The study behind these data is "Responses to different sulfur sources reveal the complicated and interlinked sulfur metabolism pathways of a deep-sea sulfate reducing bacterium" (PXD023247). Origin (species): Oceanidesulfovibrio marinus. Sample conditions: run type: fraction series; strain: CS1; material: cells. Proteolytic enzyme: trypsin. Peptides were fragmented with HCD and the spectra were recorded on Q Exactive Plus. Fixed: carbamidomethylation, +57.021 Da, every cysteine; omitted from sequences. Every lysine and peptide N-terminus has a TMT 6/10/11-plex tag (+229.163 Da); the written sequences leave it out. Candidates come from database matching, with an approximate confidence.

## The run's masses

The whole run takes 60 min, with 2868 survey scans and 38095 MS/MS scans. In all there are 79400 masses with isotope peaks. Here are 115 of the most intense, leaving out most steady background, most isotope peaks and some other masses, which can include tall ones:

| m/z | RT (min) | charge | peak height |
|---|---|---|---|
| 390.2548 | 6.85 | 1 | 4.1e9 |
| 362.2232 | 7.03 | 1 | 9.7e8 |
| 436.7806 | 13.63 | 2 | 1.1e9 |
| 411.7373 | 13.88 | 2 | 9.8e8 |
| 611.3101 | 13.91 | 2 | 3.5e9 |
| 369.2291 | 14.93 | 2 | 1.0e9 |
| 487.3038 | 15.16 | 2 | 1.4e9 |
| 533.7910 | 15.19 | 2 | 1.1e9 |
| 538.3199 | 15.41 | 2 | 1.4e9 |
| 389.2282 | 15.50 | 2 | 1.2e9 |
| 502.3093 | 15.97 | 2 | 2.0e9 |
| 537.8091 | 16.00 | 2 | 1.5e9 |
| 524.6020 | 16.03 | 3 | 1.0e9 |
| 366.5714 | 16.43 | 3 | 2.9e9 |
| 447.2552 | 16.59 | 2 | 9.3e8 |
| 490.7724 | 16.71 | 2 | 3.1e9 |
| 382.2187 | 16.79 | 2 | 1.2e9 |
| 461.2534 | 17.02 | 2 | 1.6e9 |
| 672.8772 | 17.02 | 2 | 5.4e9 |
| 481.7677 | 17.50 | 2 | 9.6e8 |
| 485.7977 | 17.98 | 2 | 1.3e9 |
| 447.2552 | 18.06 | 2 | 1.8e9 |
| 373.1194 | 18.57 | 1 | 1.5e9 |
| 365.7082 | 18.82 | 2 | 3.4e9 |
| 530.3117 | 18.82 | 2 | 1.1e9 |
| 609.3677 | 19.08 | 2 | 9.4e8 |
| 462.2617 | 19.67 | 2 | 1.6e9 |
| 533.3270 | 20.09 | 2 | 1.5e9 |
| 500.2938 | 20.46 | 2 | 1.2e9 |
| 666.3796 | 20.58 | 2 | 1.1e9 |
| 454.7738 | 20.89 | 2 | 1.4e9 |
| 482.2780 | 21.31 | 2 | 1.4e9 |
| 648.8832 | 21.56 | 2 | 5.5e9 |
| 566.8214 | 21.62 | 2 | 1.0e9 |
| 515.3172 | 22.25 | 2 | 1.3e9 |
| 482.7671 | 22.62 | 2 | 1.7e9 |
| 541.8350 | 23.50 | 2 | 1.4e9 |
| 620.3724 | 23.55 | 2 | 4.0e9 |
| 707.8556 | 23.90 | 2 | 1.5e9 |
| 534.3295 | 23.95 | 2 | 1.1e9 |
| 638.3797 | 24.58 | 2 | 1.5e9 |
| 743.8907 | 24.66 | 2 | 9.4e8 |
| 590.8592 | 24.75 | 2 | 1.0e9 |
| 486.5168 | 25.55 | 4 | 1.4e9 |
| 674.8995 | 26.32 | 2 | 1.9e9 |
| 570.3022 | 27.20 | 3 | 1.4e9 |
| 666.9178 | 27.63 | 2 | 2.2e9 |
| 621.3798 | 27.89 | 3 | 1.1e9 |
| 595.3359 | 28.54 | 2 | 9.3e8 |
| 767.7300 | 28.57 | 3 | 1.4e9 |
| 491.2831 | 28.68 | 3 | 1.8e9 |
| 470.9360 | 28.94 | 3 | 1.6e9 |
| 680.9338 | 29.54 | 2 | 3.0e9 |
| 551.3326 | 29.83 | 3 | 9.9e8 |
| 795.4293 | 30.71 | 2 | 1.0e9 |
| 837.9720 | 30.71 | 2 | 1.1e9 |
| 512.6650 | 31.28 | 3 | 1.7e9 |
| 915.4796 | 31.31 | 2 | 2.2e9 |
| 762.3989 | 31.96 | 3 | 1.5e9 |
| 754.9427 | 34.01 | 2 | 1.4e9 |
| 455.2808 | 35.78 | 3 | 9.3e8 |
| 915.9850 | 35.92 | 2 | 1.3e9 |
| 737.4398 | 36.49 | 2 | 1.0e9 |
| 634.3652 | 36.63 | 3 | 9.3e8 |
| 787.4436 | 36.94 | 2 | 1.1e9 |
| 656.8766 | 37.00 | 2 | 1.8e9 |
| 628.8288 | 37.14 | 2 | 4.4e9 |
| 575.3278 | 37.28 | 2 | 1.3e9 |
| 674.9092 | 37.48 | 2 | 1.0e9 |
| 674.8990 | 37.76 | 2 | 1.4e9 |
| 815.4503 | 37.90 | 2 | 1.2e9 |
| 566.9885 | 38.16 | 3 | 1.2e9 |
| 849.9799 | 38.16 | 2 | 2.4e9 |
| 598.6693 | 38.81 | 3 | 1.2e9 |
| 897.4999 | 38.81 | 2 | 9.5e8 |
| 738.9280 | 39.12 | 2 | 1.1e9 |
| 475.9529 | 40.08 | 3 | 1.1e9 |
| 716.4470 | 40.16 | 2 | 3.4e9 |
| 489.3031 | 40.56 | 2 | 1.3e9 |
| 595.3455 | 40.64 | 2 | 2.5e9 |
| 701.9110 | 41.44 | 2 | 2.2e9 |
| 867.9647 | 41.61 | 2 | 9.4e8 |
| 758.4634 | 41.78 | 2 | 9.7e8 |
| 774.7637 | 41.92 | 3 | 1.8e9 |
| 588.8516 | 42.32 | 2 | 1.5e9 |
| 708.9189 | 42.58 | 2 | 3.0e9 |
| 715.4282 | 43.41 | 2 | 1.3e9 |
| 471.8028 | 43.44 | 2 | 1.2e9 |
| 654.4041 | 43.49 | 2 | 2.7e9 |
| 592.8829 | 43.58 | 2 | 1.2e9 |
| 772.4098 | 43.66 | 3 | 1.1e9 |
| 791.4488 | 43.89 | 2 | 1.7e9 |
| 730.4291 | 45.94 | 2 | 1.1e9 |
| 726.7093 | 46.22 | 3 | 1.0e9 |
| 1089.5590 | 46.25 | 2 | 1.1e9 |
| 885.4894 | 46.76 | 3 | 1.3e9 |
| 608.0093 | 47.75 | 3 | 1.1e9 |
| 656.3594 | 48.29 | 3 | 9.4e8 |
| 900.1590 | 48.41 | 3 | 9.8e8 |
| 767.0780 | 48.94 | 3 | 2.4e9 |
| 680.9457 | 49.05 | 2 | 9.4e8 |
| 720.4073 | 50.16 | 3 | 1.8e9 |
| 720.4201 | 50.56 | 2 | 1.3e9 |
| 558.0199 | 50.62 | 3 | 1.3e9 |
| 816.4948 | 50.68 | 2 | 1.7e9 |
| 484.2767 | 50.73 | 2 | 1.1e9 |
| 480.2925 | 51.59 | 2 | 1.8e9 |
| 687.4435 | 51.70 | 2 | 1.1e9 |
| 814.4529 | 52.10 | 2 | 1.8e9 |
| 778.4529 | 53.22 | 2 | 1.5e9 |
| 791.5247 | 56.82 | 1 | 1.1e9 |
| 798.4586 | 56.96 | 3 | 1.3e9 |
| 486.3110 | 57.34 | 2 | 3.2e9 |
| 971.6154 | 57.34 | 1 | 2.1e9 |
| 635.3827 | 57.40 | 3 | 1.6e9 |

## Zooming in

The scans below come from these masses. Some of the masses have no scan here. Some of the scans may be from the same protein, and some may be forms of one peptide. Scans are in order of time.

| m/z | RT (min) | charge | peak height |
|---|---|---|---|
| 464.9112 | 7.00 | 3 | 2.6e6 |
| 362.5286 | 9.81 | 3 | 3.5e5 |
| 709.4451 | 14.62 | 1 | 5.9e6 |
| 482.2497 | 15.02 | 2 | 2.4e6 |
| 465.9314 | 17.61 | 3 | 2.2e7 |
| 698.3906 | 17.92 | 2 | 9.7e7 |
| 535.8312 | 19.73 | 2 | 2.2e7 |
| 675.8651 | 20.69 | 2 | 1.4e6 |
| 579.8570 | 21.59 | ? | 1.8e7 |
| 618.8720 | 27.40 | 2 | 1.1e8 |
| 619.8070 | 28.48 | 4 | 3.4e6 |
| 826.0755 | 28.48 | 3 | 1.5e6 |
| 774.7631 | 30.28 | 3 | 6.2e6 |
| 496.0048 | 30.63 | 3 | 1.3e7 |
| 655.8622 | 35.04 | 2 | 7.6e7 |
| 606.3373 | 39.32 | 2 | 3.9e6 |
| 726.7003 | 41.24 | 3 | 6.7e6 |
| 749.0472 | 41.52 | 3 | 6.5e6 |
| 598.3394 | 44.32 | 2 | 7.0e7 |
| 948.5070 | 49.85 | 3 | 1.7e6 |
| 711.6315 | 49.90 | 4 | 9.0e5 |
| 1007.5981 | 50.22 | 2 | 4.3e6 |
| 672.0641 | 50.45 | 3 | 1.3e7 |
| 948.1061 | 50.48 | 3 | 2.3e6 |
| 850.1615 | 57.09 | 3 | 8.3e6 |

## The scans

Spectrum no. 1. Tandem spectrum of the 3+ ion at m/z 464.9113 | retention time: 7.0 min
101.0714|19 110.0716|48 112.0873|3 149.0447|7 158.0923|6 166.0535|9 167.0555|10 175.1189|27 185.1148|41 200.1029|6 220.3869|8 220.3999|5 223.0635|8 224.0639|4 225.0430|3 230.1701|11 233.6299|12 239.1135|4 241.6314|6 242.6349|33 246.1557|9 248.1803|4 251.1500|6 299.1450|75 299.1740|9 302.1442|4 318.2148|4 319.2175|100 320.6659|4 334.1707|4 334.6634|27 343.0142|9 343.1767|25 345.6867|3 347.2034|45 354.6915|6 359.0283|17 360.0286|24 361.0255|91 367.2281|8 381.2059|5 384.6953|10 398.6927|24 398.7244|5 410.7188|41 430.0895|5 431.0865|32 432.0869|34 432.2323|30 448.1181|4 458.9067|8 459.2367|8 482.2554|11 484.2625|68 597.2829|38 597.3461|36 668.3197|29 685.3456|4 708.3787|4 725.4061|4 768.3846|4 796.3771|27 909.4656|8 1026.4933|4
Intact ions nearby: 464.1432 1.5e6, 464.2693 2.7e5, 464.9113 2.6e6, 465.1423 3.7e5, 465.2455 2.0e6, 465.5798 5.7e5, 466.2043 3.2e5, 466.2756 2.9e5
Identified fragments:
175.1189	y1 +R
246.1557	y2 +A
347.2034	y3 +T
484.2625	y4 +H
242.6349	y4(2+)
597.3461	y5 +L
299.1740	y5(2+)
725.4061	y6 +Q
398.7244	y7(2+) +A
1026.4933	y9 +DD
367.2281	b1 +H
482.2554	b2 +D
241.6314	b2(2+)
597.2829	b3 +D
299.1450	b3(2+)
668.3197	b4 +A
334.6634	b4(2+)
796.3771	b5 +Q
398.6927	b5(2+)
909.4656	b6 +L
158.0923	y1-NH3
233.6299	y4-H2O(2+)
708.3787	y6-NH3
354.6915	y6-NH3(2+)
768.3846	a5
458.9067	parent-H2O(3+)
459.2367	parent-NH3(3+)
200.1029	int(AQ)
239.1135	int(HT)
251.1500	int(LH)
101.0714	Imm-Q
110.0716	Imm-H
112.0873	Imm-R-NH3
230.1701	whole tag
Candidate: HDDAQLHTAR - very strong, 99%

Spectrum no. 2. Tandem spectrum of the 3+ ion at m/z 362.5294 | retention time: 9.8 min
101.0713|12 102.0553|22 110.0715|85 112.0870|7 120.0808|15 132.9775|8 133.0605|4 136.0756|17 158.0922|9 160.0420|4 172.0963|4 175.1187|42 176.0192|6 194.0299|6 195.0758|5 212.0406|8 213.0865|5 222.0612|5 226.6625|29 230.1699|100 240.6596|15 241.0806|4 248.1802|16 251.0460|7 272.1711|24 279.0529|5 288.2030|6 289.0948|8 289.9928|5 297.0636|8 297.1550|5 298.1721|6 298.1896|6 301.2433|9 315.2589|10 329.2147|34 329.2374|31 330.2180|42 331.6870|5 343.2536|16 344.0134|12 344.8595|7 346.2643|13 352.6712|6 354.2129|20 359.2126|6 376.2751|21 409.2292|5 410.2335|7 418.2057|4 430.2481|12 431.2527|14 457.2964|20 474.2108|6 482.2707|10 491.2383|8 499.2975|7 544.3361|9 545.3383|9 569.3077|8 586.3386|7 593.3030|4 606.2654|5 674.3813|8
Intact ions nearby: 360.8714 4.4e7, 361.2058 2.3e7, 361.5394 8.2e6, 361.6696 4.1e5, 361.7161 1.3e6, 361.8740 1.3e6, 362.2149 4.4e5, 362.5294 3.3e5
Identified fragments:
175.1187	y1 +R
491.2383	y4 +QGM
606.2654	y5 +D
343.2536	b1 +L
240.6596	b2(2+) +H
298.1721	b3(2+) +D
158.0922	y1-NH3
474.2108	y4-NH3
315.2589	a1
101.0713	Imm-Q
110.0715	Imm-H
112.0870	Imm-R-NH3
230.1699	whole tag
Candidate: LHDQGMR - strong, 95%

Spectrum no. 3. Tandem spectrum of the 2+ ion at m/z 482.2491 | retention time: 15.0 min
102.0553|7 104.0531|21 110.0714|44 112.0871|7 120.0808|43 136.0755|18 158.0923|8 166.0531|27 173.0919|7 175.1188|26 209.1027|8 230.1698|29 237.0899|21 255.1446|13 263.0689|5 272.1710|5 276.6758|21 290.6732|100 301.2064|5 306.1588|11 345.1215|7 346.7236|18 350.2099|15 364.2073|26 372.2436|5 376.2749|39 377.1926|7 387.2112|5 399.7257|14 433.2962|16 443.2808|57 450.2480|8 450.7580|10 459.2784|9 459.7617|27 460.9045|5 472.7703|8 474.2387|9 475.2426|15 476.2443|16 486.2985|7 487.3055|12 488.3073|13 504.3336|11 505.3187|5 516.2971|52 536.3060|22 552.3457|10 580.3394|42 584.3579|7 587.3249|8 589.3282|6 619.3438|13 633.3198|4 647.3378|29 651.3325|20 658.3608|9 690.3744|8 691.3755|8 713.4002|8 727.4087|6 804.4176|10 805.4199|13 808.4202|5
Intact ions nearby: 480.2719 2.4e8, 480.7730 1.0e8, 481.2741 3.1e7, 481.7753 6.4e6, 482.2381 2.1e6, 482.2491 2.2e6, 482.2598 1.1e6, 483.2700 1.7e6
Identified fragments:
166.0531	y1 +M[+15.9949]
237.0899	y2 +A
301.2064	b1 +A
372.2436	b2 +A
443.2808	b3 +A
580.3394	b4 +H
290.6732	b4(2+)
727.4087	b5 +F
364.2073	b5(2+)
399.7257	b6(2+) +A
102.0553	y1-CH4SO
173.0919	y2-CH4SO
552.3457	a4
450.2480	parent-CH4SO(2+)
104.0531	Imm-M
110.0714	Imm-H
120.0808	Imm-F
230.1698	whole tag
Candidate: AAAHFAM[+15.9949] - very strong, 98%

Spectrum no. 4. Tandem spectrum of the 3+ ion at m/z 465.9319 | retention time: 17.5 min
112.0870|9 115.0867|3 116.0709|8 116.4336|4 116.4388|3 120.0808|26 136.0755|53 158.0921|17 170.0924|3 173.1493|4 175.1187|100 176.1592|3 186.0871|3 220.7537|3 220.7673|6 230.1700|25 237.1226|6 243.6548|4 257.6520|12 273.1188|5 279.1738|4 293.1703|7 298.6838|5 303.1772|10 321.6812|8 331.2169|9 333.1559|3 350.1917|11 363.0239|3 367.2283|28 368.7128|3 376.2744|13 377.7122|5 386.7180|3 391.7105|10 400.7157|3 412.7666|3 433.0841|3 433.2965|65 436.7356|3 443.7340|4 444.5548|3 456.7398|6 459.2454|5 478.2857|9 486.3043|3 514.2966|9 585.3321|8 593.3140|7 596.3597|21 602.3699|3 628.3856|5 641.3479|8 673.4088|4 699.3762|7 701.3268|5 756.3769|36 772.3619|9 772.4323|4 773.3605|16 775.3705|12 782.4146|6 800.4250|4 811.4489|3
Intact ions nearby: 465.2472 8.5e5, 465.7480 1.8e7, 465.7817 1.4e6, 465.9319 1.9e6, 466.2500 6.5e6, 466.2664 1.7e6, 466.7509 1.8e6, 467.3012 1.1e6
Identified fragments:
376.2744	y1 +K
433.2965	y2 +G
596.3597	y3 +Y
298.6838	y3(2+)
811.4489	y6 +GGT
367.2283	b1 +H
514.2966	b2 +F
257.6520	b2(2+)
585.3321	b3 +A
293.1703	b3(2+)
321.6812	b4(2+) +G
699.3762	b5 +G
350.1917	b5(2+)
800.4250	b6 +T
400.7157	b6(2+)
368.7128	y5-H2O(2+)
782.4146	b6-H2O
391.7105	b6-H2O(2+)
486.3043	a2
772.4323	a6
186.0871	int(AGG)
333.1559	int(FAGG)
120.0808	Imm-F
136.0755	Imm-Y
230.1700	whole tag
Candidate: HFAGGTYGK - very strong, 99%

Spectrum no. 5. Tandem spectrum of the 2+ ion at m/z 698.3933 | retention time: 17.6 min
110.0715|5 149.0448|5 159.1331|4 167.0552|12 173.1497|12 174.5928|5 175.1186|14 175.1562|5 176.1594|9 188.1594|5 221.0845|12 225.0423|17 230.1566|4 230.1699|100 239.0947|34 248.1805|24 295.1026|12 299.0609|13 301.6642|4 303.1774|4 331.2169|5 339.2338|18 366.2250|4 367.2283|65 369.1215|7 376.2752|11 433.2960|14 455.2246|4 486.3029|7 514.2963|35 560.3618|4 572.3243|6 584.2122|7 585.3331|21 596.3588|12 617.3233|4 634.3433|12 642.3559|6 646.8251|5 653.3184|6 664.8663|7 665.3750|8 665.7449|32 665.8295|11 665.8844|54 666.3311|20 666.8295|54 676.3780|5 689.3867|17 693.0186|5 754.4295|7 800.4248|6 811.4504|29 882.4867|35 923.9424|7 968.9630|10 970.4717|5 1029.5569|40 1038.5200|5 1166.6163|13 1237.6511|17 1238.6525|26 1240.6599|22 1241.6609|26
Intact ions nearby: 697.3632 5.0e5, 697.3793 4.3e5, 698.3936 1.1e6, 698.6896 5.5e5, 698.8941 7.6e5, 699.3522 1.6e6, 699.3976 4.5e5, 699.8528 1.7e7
The same neutral mass as scan 4, in a different charge state and at about the same time. Shared peaks include that scan's b1, b2, b3, b6, y1, y2, y3 and y6.
Identified fragments:
376.2752	y1 +K
433.2960	y2 +G
596.3588	y3 +Y
754.4295	y5 +GT
811.4504	y6 +G
882.4867	y7 +A
1029.5569	y8 +F
367.2283	b1 +H
514.2963	b2 +F
585.3331	b3 +A
642.3559	b4 +G
800.4248	b6 +GT
339.2338	a1
486.3029	a2
689.3867	parent-H2O(2+)
110.0715	Imm-H
230.1699	whole tag
Candidate: HFAGGTYGK - very strong, 99%

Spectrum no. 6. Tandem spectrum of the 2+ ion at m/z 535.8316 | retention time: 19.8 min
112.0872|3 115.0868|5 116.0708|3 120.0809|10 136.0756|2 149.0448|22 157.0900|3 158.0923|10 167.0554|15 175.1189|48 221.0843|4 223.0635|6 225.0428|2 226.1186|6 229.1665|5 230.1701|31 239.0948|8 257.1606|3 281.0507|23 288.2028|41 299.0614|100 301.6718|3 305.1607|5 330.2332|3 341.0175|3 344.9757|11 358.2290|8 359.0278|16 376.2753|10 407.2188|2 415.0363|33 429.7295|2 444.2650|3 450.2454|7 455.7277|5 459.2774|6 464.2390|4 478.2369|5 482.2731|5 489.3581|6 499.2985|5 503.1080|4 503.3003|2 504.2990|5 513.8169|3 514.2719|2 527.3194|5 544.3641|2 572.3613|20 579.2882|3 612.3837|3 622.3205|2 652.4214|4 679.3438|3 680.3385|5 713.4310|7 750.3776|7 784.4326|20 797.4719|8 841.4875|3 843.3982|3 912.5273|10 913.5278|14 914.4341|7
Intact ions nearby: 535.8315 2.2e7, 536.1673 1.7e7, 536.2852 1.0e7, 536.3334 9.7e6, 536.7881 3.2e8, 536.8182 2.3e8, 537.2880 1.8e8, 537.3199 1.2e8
Identified fragments:
175.1189	y1 +R
499.2985	y4 +PQV
612.3837	y5 +L
713.4310	y6 +T
358.2290	b1 +Q
459.2774	b2 +T
572.3613	b3 +L
797.4719	b5 +PQ
158.0923	y1-NH3
257.1606	y2-NH3
482.2731	y4-NH3
330.2332	a1
544.3641	a3
527.3194	parent-NH3(2+)
112.0872	Imm-R-NH3
230.1701	whole tag
Candidate: QTLPQVR - very strong, 99%

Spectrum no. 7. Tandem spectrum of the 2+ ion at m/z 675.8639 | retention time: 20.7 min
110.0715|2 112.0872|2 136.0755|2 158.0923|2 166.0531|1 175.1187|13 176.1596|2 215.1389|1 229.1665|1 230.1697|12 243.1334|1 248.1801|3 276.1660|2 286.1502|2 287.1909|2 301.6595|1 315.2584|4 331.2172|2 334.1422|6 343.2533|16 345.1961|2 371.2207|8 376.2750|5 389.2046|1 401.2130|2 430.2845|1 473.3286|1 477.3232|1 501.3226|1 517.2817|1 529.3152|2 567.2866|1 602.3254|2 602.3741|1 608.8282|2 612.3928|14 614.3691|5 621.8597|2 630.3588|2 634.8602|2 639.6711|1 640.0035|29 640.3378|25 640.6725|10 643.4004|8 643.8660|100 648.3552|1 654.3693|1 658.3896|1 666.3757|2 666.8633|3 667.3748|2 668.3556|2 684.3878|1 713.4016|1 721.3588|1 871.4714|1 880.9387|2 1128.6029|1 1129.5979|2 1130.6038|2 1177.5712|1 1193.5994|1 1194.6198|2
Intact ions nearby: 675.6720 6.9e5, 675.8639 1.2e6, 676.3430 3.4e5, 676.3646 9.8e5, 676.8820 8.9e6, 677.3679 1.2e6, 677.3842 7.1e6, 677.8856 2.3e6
Identified fragments:
175.1187	y1 +R
721.3588	y6
287.1909	b1 +G
517.2817	b3 +TE
630.3588	b4 +L
158.0923	y1-NH3
286.1502	y2-NH3
713.4016	b5-CH4SO
871.4714	b7-CH4SO
643.8660	parent-CH4SO(2+)
666.8633	parent-H2O(2+)
112.0872	Imm-R-NH3
230.1697	whole tag
Candidate: GTELM[+15.9949]ASIQR - strong, 90%

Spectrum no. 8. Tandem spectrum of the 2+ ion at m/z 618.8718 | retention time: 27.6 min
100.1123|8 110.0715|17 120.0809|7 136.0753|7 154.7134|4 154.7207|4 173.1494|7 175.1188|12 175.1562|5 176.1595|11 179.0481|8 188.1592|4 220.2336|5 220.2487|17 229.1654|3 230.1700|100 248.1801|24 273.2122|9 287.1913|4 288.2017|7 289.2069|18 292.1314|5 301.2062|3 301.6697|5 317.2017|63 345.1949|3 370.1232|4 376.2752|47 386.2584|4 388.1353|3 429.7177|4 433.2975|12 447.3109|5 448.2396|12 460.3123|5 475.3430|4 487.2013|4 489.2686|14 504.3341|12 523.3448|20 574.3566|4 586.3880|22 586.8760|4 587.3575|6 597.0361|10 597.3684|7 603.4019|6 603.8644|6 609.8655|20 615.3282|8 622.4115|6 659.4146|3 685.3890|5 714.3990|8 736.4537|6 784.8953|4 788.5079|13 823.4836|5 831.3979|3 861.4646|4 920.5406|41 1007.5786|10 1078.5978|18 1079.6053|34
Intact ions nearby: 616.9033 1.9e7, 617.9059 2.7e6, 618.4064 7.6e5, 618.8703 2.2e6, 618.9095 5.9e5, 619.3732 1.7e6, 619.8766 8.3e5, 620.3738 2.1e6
Identified fragments:
376.2752	y1 +K
523.3448	y2 +F
622.4115	y3 +V
736.4537	y4 +N
823.4836	y5 +S
920.5406	y6 +P
317.2017	b1 +S
615.3282	b4 +PSN
714.3990	b5 +V
861.4646	b6 +F
289.2069	a1
386.2584	a2
609.8655	parent-H2O(2+)
120.0809	Imm-F
230.1700	whole tag
Candidate: SPSNVFK - very strong, 99%

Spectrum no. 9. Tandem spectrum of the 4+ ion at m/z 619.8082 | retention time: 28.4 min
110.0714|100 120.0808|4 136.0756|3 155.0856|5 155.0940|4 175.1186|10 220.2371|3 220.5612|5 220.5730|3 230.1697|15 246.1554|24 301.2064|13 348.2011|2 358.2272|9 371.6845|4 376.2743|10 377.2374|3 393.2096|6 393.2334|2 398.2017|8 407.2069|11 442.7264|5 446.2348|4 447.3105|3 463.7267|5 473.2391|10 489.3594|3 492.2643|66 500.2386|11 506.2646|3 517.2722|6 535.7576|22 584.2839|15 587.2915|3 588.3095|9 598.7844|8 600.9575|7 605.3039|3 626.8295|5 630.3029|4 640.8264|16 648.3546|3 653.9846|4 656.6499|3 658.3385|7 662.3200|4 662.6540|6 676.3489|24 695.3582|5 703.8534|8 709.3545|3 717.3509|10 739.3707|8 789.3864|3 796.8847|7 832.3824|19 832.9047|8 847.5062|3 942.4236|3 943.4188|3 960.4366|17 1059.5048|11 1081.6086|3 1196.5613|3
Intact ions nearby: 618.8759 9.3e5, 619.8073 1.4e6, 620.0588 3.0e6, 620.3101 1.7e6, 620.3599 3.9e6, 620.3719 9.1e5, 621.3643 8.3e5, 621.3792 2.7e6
Identified fragments:
175.1186	y1 +R
246.1554	y2 +A
446.2348	y4 +AE
517.2722	y5 +A
588.3095	y6 +A
717.3509	y7 +E
832.3824	y8 +D
960.4366	y9 +Q
1059.5048	y10 +V
1196.5613	y11 +H
598.7844	y11(2+)
703.8534	y13(2+) +PL
739.3707	y14(2+) +A
796.8847	y15(2+) +D
600.9575	y17(3+) +HA
662.3200	y19(3+) +PS
377.2374	b1 +F
492.2643	b2 +D
676.3489	b4 +PS
407.2069	b5(2+) +H
442.7264	b6(2+) +A
500.2386	b7(2+) +D
535.7576	b8(2+) +A
584.2839	b9(2+) +P
640.8264	b10(2+) +L
709.3545	b11(2+) +H
473.2391	b11(3+)
506.2646	b12(3+) +V
587.2915	b14(3+) +QD
630.3029	b15(3+) +E
653.9846	b16(3+) +A
942.4236	y9-H2O
658.3385	b4-H2O
398.2017	b5-H2O(2+)
648.3546	a4
348.2011	int(PLH)
110.0714	Imm-H
120.0808	Imm-F
230.1697	whole tag
662.6540	y19(3+) M+1
943.4188	y9-H2O M+1
Candidate: FDPSHADAPLHVQDEAAAEAR - very strong, 99%

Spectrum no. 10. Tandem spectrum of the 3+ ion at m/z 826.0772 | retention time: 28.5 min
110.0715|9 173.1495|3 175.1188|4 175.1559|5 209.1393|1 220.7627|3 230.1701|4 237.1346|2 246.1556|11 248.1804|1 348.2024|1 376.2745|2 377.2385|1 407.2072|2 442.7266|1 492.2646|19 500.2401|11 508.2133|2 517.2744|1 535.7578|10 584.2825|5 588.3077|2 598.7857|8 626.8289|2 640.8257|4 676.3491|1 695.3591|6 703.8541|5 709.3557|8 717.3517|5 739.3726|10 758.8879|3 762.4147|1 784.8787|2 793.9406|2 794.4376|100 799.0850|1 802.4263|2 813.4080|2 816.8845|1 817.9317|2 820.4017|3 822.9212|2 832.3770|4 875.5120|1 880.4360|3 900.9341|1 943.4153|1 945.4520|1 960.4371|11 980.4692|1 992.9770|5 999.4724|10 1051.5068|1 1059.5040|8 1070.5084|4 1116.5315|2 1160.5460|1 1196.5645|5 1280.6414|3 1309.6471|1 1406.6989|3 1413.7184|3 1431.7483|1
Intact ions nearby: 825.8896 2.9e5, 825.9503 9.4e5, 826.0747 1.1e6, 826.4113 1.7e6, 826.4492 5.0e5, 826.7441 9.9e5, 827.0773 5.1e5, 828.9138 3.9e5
The same neutral mass as scan 9, in a different charge state and at about the same time. Recurring here: scan 9's y7, y8, y9, y10, y11, y11(2+), y13(2+) and y14(2+).
Identified fragments:
175.1188	y1 +R
246.1556	y2 +A
517.2744	y5 +AAE
588.3077	y6 +A
717.3517	y7 +E
832.3770	y8 +D
960.4371	y9 +Q
1059.5040	y10 +V
1196.5645	y11 +H
598.7857	y11(2+)
1309.6471	y12 +L
1406.6989	y13 +P
703.8541	y13(2+)
739.3726	y14(2+) +A
900.9341	y17(2+) +HAD
992.9770	y19(2+) +PS
377.2385	b1 +F
492.2646	b2 +D
676.3491	b4 +PS
813.4080	b5 +H
407.2072	b5(2+)
442.7266	b6(2+) +A
999.4724	b7 +D
500.2401	b7(2+)
1070.5084	b8 +A
535.7578	b8(2+)
584.2825	b9(2+) +P
1280.6414	b10 +L
640.8257	b10(2+)
709.3557	b11(2+) +H
758.8879	b12(2+) +V
822.9212	b13(2+) +Q
880.4360	b14(2+) +D
980.4692	b16(2+) +EA
1051.5068	b18(2+) +AA
943.4153	y9-NH3
820.4017	parent-NH3(3+)
209.1393	int(HV-CO)
237.1346	int(HV)
348.2024	int(PLH)
508.2133	int(PSHAD)
110.0715	Imm-H
230.1701	whole tag
Candidate: FDPSHADAPLHVQDEAAAEAR - very strong, 99%

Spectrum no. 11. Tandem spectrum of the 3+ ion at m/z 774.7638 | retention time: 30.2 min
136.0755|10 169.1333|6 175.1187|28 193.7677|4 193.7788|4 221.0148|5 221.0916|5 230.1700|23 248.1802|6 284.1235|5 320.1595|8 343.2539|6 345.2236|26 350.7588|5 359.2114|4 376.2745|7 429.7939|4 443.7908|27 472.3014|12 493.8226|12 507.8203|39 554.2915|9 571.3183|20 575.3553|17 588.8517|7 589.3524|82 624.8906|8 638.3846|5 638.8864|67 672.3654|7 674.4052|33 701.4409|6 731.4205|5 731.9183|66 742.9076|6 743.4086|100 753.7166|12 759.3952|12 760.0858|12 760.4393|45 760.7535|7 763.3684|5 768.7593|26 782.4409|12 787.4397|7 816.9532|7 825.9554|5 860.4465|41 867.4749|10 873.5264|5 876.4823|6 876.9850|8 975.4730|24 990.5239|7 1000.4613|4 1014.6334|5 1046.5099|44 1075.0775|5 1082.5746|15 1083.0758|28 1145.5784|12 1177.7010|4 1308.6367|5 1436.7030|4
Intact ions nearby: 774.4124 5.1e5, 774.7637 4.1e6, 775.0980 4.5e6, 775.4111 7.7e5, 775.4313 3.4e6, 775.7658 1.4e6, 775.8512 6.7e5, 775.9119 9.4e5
Identified fragments:
175.1187	y1 +R
345.2236	y3 +GL
571.3183	y5 +PE
672.3654	y6 +T
759.3952	y7 +S
860.4465	y8 +T
975.4730	y9 +D
1046.5099	y10 +A
1145.5784	y11 +V
1308.6367	y12 +Y
1436.7030	y14 +GA
343.2539	b1 +L
350.7588	b2(2+) +K
443.7908	b4(2+) +GE
472.3014	b5(2+) +G
1014.6334	b6 +A
507.8203	b6(2+)
1177.7010	b7 +Y
589.3524	b7(2+)
638.8864	b8(2+) +V
674.4052	b9(2+) +A
731.9183	b10(2+) +D
782.4409	b11(2+) +T
825.9554	b12(2+) +S
876.4823	b13(2+) +T
554.2915	y5-NH3
816.9532	b12-H2O(2+)
867.4749	b13-H2O(2+)
768.7593	parent-H2O(3+)
284.1235	int(PEG)
136.0755	Imm-Y
230.1700	whole tag
876.9850	b13(2+) M+1
Candidate: LKGEGAYVADTSTPEGLR - very strong, 99%

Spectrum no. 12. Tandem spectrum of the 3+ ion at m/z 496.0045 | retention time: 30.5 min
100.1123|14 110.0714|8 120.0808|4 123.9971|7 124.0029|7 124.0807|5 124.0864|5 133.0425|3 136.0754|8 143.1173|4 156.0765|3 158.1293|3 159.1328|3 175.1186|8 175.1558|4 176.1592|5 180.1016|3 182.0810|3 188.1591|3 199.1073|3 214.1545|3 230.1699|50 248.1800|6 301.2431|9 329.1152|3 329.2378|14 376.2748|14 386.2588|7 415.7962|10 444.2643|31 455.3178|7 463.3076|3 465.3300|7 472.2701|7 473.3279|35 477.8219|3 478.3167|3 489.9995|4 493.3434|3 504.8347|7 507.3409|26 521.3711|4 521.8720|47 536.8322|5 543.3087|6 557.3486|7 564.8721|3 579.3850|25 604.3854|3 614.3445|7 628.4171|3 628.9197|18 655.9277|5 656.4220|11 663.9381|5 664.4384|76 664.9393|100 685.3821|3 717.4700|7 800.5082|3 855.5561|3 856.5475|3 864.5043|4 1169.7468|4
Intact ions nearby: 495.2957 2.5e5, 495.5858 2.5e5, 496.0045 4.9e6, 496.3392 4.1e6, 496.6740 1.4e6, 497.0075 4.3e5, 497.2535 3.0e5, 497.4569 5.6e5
Identified fragments:
376.2748	y1 +K
473.3279	y2 +P
415.7962	y3(2+) +K
465.3300	y4(2+) +V
521.8720	y5(2+) +I
579.3850	y6(2+) +D
329.2378	b1 +V
444.2643	b2 +D
557.3486	b3 +I
656.4220	b4 +V
507.3409	b5(2+) +K
455.3178	y2-H2O
301.2431	a1
489.9995	parent-H2O(3+)
230.1699	whole tag
Candidate: VDIVKPK - very strong, 99%

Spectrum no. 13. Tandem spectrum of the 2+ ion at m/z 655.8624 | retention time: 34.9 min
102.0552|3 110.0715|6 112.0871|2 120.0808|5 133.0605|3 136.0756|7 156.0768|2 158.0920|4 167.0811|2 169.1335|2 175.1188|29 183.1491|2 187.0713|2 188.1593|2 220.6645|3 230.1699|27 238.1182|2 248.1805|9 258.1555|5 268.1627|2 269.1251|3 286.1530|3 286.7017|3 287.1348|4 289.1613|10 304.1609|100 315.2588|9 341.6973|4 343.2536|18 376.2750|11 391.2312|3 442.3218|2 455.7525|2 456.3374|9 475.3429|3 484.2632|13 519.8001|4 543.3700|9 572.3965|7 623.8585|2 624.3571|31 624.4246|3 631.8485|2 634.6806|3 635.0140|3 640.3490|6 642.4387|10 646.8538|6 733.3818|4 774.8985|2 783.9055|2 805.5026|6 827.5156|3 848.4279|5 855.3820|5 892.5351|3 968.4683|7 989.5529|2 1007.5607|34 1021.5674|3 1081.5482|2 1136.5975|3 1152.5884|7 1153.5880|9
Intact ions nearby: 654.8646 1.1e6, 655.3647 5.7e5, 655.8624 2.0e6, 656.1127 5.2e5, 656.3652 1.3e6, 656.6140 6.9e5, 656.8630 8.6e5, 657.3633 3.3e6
Identified fragments:
175.1188	y1 +R
304.1609	y2 +E
855.3820	y7
968.4683	y8 +L
343.2536	b1 +L
456.3374	b2 +L
543.3700	b3 +S
642.4387	b4 +V
805.5026	b5 +Y
892.5351	b6 +S
1007.5607	b7 +D
1136.5975	b8 +E
158.0920	y1-NH3
286.1530	y2-H2O
287.1348	y2-NH3
624.4246	b4-H2O
989.5529	b7-H2O
315.2588	a1
646.8538	parent-H2O(2+)
102.0552	Imm-E
112.0871	Imm-R-NH3
136.0756	Imm-Y
230.1699	whole tag
Candidate: LLSVYSDER - very strong, 99%

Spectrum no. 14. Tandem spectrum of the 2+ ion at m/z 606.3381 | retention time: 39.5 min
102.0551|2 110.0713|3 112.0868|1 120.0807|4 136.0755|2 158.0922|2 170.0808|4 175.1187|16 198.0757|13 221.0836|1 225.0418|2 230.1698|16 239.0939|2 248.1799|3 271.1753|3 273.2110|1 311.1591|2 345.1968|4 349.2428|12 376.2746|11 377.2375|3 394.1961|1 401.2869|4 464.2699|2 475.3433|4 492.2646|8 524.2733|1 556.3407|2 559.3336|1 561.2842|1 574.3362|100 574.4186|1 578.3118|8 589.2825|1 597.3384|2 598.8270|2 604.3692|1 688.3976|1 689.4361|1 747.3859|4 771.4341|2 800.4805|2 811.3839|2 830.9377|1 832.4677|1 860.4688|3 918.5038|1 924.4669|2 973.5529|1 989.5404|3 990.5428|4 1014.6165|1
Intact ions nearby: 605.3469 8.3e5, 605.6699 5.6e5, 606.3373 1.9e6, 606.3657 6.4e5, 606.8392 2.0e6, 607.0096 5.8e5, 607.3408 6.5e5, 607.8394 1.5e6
Identified fragments:
175.1187	y1 +R
401.2869	y3 +LL
688.3976	y6 +ASE
377.2375	b1 +F
524.2733	b2 +M[+15.9949]
811.3839	b5 +ASE
924.4669	b6 +L
158.0922	y1-NH3
271.1753	y2-NH3
771.4341	y7-CH4SO
747.3859	b5-CH4SO
860.4688	b6-CH4SO
973.5529	b7-CH4SO
349.2428	a1
574.3362	parent-CH4SO(2+)
102.0551	Imm-E
112.0868	Imm-R-NH3
120.0807	Imm-F
230.1698	whole tag
Candidate: FM[+15.9949]ASELLR - very strong, 99%

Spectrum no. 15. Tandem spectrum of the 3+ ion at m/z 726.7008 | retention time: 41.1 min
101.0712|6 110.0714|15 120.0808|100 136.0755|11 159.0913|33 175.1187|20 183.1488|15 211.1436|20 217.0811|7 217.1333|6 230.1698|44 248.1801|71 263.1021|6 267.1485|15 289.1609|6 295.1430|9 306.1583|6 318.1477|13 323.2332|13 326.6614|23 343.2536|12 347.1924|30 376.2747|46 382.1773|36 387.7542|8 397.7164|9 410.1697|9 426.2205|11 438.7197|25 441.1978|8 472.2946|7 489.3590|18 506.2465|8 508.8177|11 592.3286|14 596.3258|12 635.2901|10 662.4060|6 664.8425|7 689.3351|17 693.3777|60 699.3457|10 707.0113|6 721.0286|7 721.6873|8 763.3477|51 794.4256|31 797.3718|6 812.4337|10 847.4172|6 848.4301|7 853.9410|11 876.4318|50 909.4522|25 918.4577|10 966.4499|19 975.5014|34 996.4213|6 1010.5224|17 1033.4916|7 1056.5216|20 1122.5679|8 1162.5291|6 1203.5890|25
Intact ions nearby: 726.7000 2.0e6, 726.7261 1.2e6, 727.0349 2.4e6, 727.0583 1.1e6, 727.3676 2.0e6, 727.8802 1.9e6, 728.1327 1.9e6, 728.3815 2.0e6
Identified fragments:
175.1187	y1 +R
289.1609	y2 +N
426.2205	y3 +H
596.3258	y5 +GL
693.3777	y6 +P
347.1924	y6(2+)
794.4256	y7 +T
397.7164	y7(2+)
909.4522	y8 +D
1056.5216	y9 +F
1203.5890	y10 +F
506.2465	b2 +EM[+15.9949]
635.2901	b3 +E
763.3477	b4 +Q
876.4318	b5 +L
975.5014	b6 +V
1122.5679	b7 +F
699.3457	b4-CH4SO
812.4337	b5-CH4SO
721.0286	parent-NH3(3+)
217.0811	int(DT)
263.1021	int(FD)
267.1485	int(FF-CO)
295.1430	int(FF)
410.1697	int(FFD)
101.0712	Imm-Q
110.0714	Imm-H
120.0808	Imm-F
230.1698	whole tag
Candidate: EM[+15.9949]EQLVFFDTPGLHNR - very strong, 99%

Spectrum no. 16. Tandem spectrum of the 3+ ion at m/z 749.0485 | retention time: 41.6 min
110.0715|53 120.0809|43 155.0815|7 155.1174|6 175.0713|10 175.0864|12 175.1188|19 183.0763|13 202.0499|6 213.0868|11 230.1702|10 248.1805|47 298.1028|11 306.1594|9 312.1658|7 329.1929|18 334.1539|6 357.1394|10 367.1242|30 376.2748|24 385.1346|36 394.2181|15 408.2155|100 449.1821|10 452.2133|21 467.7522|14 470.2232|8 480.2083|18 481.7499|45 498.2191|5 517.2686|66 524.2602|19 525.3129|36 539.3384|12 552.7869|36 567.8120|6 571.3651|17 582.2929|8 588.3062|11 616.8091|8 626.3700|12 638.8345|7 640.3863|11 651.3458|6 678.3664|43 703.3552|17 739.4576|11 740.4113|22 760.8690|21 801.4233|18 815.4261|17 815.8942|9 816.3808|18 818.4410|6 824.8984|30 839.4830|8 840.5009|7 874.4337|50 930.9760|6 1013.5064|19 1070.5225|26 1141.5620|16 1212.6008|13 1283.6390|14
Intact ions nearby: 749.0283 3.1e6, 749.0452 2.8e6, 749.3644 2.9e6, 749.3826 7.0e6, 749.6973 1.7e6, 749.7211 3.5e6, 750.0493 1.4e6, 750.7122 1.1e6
Identified fragments:
175.1188	y1 +R
329.1929	y3 +PG
525.3129	y5 +PV
801.4233	y7 +FE
1013.5064	y9 +PD
1070.5225	y10 +G
1141.5620	y11 +A
1212.6008	y12 +A
1283.6390	y13 +A
678.3664	b4
815.4261	b5 +H
408.2155	b5(2+)
481.7499	b6(2+) +F
517.2686	b7(2+) +A
552.7869	b8(2+) +A
588.3062	b9(2+) +A
312.1658	y3-NH3
155.0815	int(GP)
213.0868	int(PD)
110.0715	Imm-H
120.0809	Imm-F
230.1702	whole tag
Candidate: GYLDHFAAAGPDFEPVPGR - very strong, 99%

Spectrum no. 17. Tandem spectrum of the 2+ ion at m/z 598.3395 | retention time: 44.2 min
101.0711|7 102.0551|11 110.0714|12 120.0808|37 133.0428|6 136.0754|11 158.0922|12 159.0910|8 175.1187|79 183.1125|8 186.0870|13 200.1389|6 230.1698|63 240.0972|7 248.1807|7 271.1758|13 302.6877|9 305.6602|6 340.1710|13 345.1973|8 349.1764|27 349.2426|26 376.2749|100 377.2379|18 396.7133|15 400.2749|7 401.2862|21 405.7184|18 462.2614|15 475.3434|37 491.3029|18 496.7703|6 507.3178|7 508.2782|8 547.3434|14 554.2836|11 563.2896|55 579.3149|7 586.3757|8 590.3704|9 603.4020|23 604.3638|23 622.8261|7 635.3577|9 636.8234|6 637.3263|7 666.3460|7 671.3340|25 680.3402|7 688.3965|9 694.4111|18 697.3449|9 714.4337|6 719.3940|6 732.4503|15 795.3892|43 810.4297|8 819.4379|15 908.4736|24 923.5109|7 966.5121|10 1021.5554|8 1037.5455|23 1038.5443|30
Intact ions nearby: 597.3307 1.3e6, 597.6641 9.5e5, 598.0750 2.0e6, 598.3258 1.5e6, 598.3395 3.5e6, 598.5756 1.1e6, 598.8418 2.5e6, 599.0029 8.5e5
Relative to scan 14, this peptide measures about 16.00 Da lighter. Recurring here: that scan's b1, y1, y3 and y6. Shifted by that mass: scan 14's b2 to 508.2782, b5 to 795.3892, b6 to 908.4736.
Identified fragments:
175.1187	y1 +R
401.2862	y3 +LL
688.3965	y6 +ASE
819.4379	y7 +M
377.2379	b1 +F
508.2782	b2 +M
579.3149	b3 +A
666.3460	b4 +S
795.3892	b5 +E
908.4736	b6 +L
1021.5554	b7 +L
158.0922	y1-NH3
271.1758	y2-NH3
349.2426	a1
102.0551	Imm-E
120.0808	Imm-F
230.1698	whole tag
Candidate: FMASELLR - very strong, 99%
Probable second peptide in the scan: DQHSIISDFSANIEQVK (4+, m/z 598.08): y1 376.2749, y2 475.3434, y3 603.4020, b4 697.3449, b5 810.4297, b6 923.5109

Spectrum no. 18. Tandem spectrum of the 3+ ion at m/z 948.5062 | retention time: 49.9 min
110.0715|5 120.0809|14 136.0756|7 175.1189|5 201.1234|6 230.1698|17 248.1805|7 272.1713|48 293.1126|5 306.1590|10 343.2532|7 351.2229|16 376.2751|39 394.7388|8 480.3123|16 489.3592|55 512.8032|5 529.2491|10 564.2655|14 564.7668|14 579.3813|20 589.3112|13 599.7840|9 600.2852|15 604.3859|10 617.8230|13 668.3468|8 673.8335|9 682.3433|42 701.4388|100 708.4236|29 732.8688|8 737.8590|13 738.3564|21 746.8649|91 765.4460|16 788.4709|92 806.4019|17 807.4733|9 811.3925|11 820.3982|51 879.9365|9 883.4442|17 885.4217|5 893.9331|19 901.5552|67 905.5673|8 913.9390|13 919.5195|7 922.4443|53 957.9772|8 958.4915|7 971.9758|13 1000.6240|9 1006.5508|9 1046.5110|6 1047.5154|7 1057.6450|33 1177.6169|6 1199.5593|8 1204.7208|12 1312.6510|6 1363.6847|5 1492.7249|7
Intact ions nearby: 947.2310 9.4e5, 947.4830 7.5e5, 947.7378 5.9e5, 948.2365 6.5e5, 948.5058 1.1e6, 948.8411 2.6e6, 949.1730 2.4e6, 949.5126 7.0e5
Identified fragments:
376.2751	y1 +K
489.3592	y2 +L
604.3859	y3 +D
701.4388	y4 +P
351.2229	y4(2+)
788.4709	y5 +S
394.7388	y5(2+)
901.5552	y6 +I
1000.6240	y7 +V
1057.6450	y8 +G
1204.7208	y9 +F
343.2532	b1 +L
480.3123	b2 +H
579.3813	b3 +V
708.4236	b4 +E
765.4460	b5 +G
919.5195	b7 +PG
1006.5508	b8 +S
1177.6169	b10 +GN
589.3112	b10(2+)
617.8230	b11(2+) +G
1363.6847	b12 +E
682.3433	b12(2+)
1492.7249	b13 +E
746.8649	b13(2+)
820.3982	b14(2+) +F
893.9331	b15(2+) +F
922.4443	b16(2+) +G
971.9758	b17(2+) +V
673.8335	b12-NH3(2+)
737.8590	b13-H2O(2+)
738.3564	b13-NH3(2+)
811.3925	b14-H2O(2+)
885.4217	b15-NH3(2+)
913.9390	b16-NH3(2+)
201.1234	int(IS)
110.0715	Imm-H
120.0809	Imm-F
230.1698	whole tag
Candidate: LHVEGPGSGNGEEFFGVISPDLK - very strong, 99%

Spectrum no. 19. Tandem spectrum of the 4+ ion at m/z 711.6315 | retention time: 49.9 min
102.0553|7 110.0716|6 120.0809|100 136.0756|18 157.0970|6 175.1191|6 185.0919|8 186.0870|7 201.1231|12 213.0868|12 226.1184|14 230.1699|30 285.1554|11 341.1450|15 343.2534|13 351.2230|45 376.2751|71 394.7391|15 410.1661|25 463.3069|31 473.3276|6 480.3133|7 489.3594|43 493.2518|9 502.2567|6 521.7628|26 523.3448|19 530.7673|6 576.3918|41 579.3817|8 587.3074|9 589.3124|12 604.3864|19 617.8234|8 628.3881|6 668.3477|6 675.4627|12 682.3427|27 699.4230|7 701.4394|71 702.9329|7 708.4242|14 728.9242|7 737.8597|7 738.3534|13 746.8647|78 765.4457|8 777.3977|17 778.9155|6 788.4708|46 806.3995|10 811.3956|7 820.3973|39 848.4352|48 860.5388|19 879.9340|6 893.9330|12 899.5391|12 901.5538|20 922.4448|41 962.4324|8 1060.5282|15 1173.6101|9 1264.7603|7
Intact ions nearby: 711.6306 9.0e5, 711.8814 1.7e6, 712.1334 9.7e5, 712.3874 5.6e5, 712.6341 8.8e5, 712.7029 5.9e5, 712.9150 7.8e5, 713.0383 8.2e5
The same neutral mass as scan 18, at another charge and at about the same time. The peaks in common include that scan's y1, y2, y3, y4, y4(2+), y5, y5(2+) and y6.
Identified fragments:
376.2751	y1 +K
489.3594	y2 +L
604.3864	y3 +D
701.4394	y4 +P
351.2230	y4(2+)
788.4708	y5 +S
394.7391	y5(2+)
901.5538	y6 +I
343.2534	b1 +L
480.3133	b2 +H
579.3817	b3 +V
708.4242	b4 +E
765.4457	b5 +G
589.3124	b10(2+)
617.8234	b11(2+) +G
682.3427	b12(2+) +E
746.8647	b13(2+) +E
820.3973	b14(2+) +F
893.9330	b15(2+) +F
922.4448	b16(2+) +G
737.8597	b13-H2O(2+)
738.3534	b13-NH3(2+)
811.3956	b14-H2O(2+)
157.0970	int(GV)
185.0919	int(SP)
201.1231	int(IS)
213.0868	int(PD)
341.1450	int(EGPG)
102.0553	Imm-E
110.0716	Imm-H
120.0809	Imm-F
230.1699	whole tag
Candidate: LHVEGPGSGNGEEFFGVISPDLK - very strong, 99%
Probable second peptide in the scan: VLDAGCGTGLVGQVLSK (3+, m/z 711.41): y2 463.3069, y3 576.3918, b4 628.3881, y4 675.4627, y6 860.5388, b9 1060.5282, b10 1173.6101

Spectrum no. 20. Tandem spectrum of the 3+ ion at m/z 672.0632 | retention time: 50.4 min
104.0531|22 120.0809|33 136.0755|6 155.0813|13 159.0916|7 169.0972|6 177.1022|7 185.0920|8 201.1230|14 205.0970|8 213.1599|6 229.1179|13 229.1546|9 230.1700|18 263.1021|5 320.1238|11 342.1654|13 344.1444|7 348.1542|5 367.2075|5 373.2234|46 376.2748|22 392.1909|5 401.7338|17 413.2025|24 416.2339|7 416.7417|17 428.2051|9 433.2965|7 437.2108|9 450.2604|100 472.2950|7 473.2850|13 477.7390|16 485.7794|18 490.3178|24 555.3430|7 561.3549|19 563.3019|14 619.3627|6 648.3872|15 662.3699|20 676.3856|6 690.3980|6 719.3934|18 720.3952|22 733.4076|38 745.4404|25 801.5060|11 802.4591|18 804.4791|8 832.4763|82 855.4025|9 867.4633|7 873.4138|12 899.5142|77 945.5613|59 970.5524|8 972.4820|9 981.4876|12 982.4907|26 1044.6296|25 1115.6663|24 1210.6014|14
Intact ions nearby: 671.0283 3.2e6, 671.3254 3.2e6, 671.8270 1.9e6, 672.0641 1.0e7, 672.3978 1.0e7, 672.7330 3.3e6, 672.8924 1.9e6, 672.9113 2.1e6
Identified fragments:
376.2748	y1 +K
490.3178	y2 +N
561.3549	y3 +A
648.3872	y4 +S
745.4404	y5 +P
373.2234	y5(2+)
802.4591	y6 +G
401.7338	y6(2+)
899.5142	y7 +P
450.2604	y7(2+)
970.5524	y8 +A
485.7794	y8(2+)
472.2950	b2 +LE
676.3856	b4 +GF
733.4076	b5 +G
832.4763	b6 +V
945.5613	b7 +L
1044.6296	b8 +V
1115.6663	b9 +A
804.4791	a6
155.0813	int(PG)
169.0972	int(AP)
177.1022	int(GF-CO)
185.0920	int(PS)
205.0970	int(GF)
213.1599	int(VL)
120.0809	Imm-F
230.1700	whole tag
Candidate: LEGFGVLVAPGPSANK - very strong, 99%

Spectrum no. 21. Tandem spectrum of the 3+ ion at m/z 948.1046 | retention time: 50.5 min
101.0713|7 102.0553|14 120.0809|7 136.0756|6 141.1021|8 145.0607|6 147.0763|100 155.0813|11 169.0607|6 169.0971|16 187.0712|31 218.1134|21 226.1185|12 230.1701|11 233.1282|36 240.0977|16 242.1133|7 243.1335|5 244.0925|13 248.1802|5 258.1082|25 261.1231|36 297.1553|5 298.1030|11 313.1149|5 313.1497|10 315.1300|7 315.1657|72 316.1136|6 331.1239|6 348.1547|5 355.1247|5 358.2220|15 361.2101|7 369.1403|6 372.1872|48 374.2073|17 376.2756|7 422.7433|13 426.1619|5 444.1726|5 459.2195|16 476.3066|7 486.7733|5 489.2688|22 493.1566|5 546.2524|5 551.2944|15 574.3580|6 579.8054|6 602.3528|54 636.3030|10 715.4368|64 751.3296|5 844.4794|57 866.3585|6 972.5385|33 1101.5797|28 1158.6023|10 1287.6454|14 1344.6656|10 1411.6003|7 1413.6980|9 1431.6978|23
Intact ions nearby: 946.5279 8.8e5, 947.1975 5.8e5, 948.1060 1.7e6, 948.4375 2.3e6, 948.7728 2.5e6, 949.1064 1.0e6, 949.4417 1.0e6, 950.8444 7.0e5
Identified fragments:
147.0763	y1 +Q
218.1134	y2 +A
315.1657	y3 +P
372.1872	y4 +G
459.2195	y5 +S
546.2524	y6 +S
1411.6003	y13
361.2101	b1 +M
489.2688	b2 +Q
602.3528	b3 +I
715.4368	b4 +L
844.4794	b5 +E
972.5385	b6 +Q
1101.5797	b7 +E
1158.6023	b8 +G
1287.6454	b9 +E
1344.6656	b10 +G
1431.6978	b11 +S
297.1553	y3-H2O
1413.6980	b11-H2O
574.3580	a3
141.1021	int(PA-CO)
145.0607	int(GS)
155.0813	int(GP)
169.0607	int(EG-H2O)
169.0971	int(PA)
187.0712	int(EG)
226.1185	int(GPA)
233.1282	int(PY-CO)
240.0977	int(EQ-H2O)
242.1133	int(GSP)
243.1335	int(LE)
244.0925	int(GEG)
258.1082	int(EQ)
261.1231	int(PY)
298.1030	int(EGE-H2O)
313.1497	int(SGPA)
315.1300	int(QEG)
316.1136	int(EGE)
331.1239	int(GEGS)
348.1547	int(SPY)
374.2073	int(PYL)
444.1726	int(EQEG)
493.1566	int(FDDD)
636.3030	int(PYLFD)
751.3296	int(PYLFDD)
101.0713	Imm-Q
102.0553	Imm-E
120.0809	Imm-F
136.0756	Imm-Y
230.1701	whole tag
Candidate: MQILEQEGEGSPYLFDDDSSGPAQ - very strong, 99%

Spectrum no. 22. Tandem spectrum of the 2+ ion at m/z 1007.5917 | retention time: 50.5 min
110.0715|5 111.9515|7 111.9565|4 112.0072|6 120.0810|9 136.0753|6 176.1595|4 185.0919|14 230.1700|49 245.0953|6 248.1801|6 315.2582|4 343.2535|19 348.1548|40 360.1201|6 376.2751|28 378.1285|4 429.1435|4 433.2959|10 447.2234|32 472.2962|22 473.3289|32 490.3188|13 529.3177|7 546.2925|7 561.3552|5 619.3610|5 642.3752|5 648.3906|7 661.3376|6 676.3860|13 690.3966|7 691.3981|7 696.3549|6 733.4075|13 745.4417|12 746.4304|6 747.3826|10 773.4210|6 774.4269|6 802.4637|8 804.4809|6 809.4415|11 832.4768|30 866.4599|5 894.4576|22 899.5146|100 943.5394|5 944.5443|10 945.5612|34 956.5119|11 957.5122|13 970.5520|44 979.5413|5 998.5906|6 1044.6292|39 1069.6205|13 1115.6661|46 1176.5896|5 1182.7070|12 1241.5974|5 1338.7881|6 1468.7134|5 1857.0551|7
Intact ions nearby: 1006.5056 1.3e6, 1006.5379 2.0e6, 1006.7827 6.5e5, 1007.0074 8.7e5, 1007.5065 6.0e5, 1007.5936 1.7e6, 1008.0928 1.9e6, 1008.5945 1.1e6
Same neutral mass as scan 20, at another charge and at about the same time. Shared peaks include that scan's y1, y2, y3, y4, y5, y6, y7 and y8.
Identified fragments:
376.2751	y1 +K
490.3188	y2 +N
561.3552	y3 +A
648.3906	y4 +S
745.4417	y5 +P
802.4637	y6 +G
899.5146	y7 +P
970.5520	y8 +A
1069.6205	y9 +V
1182.7070	y10 +L
1338.7881	y12 +GV
343.2535	b1 +L
472.2962	b2 +E
529.3177	b3 +G
676.3860	b4 +F
733.4075	b5 +G
832.4768	b6 +V
945.5612	b7 +L
1044.6292	b8 +V
1115.6661	b9 +A
315.2582	a1
804.4809	a6
998.5906	parent-H2O(2+)
185.0919	int(PS)
120.0810	Imm-F
230.1700	whole tag
Candidate: LEGFGVLVAPGPSANK - very strong, 99%

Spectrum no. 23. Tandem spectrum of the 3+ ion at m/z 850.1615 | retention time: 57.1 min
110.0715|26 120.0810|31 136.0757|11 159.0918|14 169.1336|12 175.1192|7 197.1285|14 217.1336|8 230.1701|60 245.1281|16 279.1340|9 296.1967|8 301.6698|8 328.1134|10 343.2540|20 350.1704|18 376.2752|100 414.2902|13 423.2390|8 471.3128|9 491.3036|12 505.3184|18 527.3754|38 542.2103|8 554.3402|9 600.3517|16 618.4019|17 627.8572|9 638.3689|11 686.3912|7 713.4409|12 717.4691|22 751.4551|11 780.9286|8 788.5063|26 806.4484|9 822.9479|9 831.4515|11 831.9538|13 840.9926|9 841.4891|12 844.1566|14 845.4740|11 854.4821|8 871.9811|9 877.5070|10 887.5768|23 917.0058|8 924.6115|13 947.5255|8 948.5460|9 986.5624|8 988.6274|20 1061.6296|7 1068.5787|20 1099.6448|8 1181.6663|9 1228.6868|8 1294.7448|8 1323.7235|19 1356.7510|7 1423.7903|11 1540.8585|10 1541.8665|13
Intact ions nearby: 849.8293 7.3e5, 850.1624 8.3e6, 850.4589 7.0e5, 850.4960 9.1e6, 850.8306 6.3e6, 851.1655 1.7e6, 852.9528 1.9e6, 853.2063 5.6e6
Identified fragments:
376.2752	y1 +K
505.3184	y2 +E
618.4019	y3 +L
717.4691	y4 +V
788.5063	y5 +A
887.5768	y6 +V
988.6274	y7 +T
414.2902	b2 +AL
527.3754	b3 +I
854.4821	b6 +PDD
1068.5787	b8 +VD
1181.6663	b9 +L
1294.7448	b10 +L
1423.7903	b11 +E
780.9286	b12(2+) +H
831.4515	b13(2+) +T
554.3402	y8-H2O(2+)
871.9811	b14-H2O(2+)
844.1566	parent-H2O(3+)
328.1134	int(PDD)
542.2103	int(PDDVD)
110.0715	Imm-H
230.1701	whole tag
831.9538	b13(2+) M+1
Candidate: ALIPDDVDLLEHTVAVLEK - very strong, 98%

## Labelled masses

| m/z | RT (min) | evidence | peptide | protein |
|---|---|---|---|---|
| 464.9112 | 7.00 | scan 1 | HDDAQLHTAR | Amino acid dehydrogenase (A0ABX6NIS7) |
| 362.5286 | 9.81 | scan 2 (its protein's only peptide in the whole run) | LHDQGMR | Glycosyltransferase family 2 protein (A0ABX6NAX5) (rests on one peptide) |
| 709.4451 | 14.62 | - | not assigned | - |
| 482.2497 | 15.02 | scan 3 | AAAHFAM[+15.9949] | DUF3536 domain-containing protein (A0A6P1ZH06) |
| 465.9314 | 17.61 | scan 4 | HFAGGTYGK | GyrI-like domain-containing protein (A0ABX6NKB6) |
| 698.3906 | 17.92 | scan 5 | HFAGGTYGK | GyrI-like domain-containing protein (A0ABX6NKB6) |
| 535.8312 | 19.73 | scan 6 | QTLPQVR | Amino acid dehydrogenase (A0ABX6NIS7) |
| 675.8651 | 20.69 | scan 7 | GTELM[+15.9949]ASIQR | TIGR03067 domain-containing protein (A0ABX6NK84) |
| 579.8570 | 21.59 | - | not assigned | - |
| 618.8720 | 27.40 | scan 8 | SPSNVFK | DUF3536 domain-containing protein (A0A6P1ZH06) |
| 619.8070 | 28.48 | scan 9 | FDPSHADAPLHVQDEAAAEAR | Amino acid dehydrogenase (A0ABX6NIS7) |
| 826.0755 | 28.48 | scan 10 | FDPSHADAPLHVQDEAAAEAR | Amino acid dehydrogenase (A0ABX6NIS7) |
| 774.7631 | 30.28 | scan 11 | LKGEGAYVADTSTPEGLR | Amino acid dehydrogenase (A0ABX6NIS7) |
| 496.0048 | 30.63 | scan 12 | VDIVKPK | era |
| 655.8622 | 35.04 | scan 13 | LLSVYSDER | DUF3536 domain-containing protein (A0A6P1ZH06) |
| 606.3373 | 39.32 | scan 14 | FM[+15.9949]ASELLR | era |
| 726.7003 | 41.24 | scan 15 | EM[+15.9949]EQLVFFDTPGLHNR | era |
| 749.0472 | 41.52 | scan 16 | GYLDHFAAAGPDFEPVPGR | Amino acid dehydrogenase (A0ABX6NIS7) |
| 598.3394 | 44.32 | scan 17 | FMASELLR | era |
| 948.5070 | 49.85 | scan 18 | LHVEGPGSGNGEEFFGVISPDLK | TIGR03067 domain-containing protein (A0ABX6NK84) |
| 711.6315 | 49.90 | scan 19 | LHVEGPGSGNGEEFFGVISPDLK | TIGR03067 domain-containing protein (A0ABX6NK84) |
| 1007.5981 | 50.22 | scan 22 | LEGFGVLVAPGPSANK | Amino acid dehydrogenase (A0ABX6NIS7) |
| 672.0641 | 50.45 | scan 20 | LEGFGVLVAPGPSANK | Amino acid dehydrogenase (A0ABX6NIS7) |
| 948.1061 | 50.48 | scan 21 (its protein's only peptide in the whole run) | MQILEQEGEGSPYLFDDDSSGPAQ | Uncharacterized protein (A0A6P1ZE72) (rests on one peptide) |
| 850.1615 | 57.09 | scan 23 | ALIPDDVDLLEHTVAVLEK | DUF3536 domain-containing protein (A0A6P1ZH06) |

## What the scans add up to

- Scans 1, 6, 9, 10, 11, 16, 20 and 22: 6 peptides of Amino acid dehydrogenase (E8L03_17190, A0ABX6NIS7). These scans cover residues 168-177, 321-339, 444-464, 627-633, 785-802 and 862-877 of its 1086 residues.
- Scans 3, 8, 13 and 23: 4 peptides of DUF3536 domain-containing protein (DQK91_14060, A0A6P1ZH06). These scans cover residues 264-272, 495-501, 521-527 and 749-767 of its 825 residues.
- Scans 7, 18 and 19: 2 peptides of TIGR03067 domain-containing protein (E8L03_20090, A0ABX6NK84). These scans cover residues 83-105 and 140-149 of its 153 residues.
- Scans 12, 14, 15 and 17: 3 peptides of GTPase Era (era, A0A6P1ZP37). These scans cover residues 59-74, 137-143 and 203-210 of its 310 residues.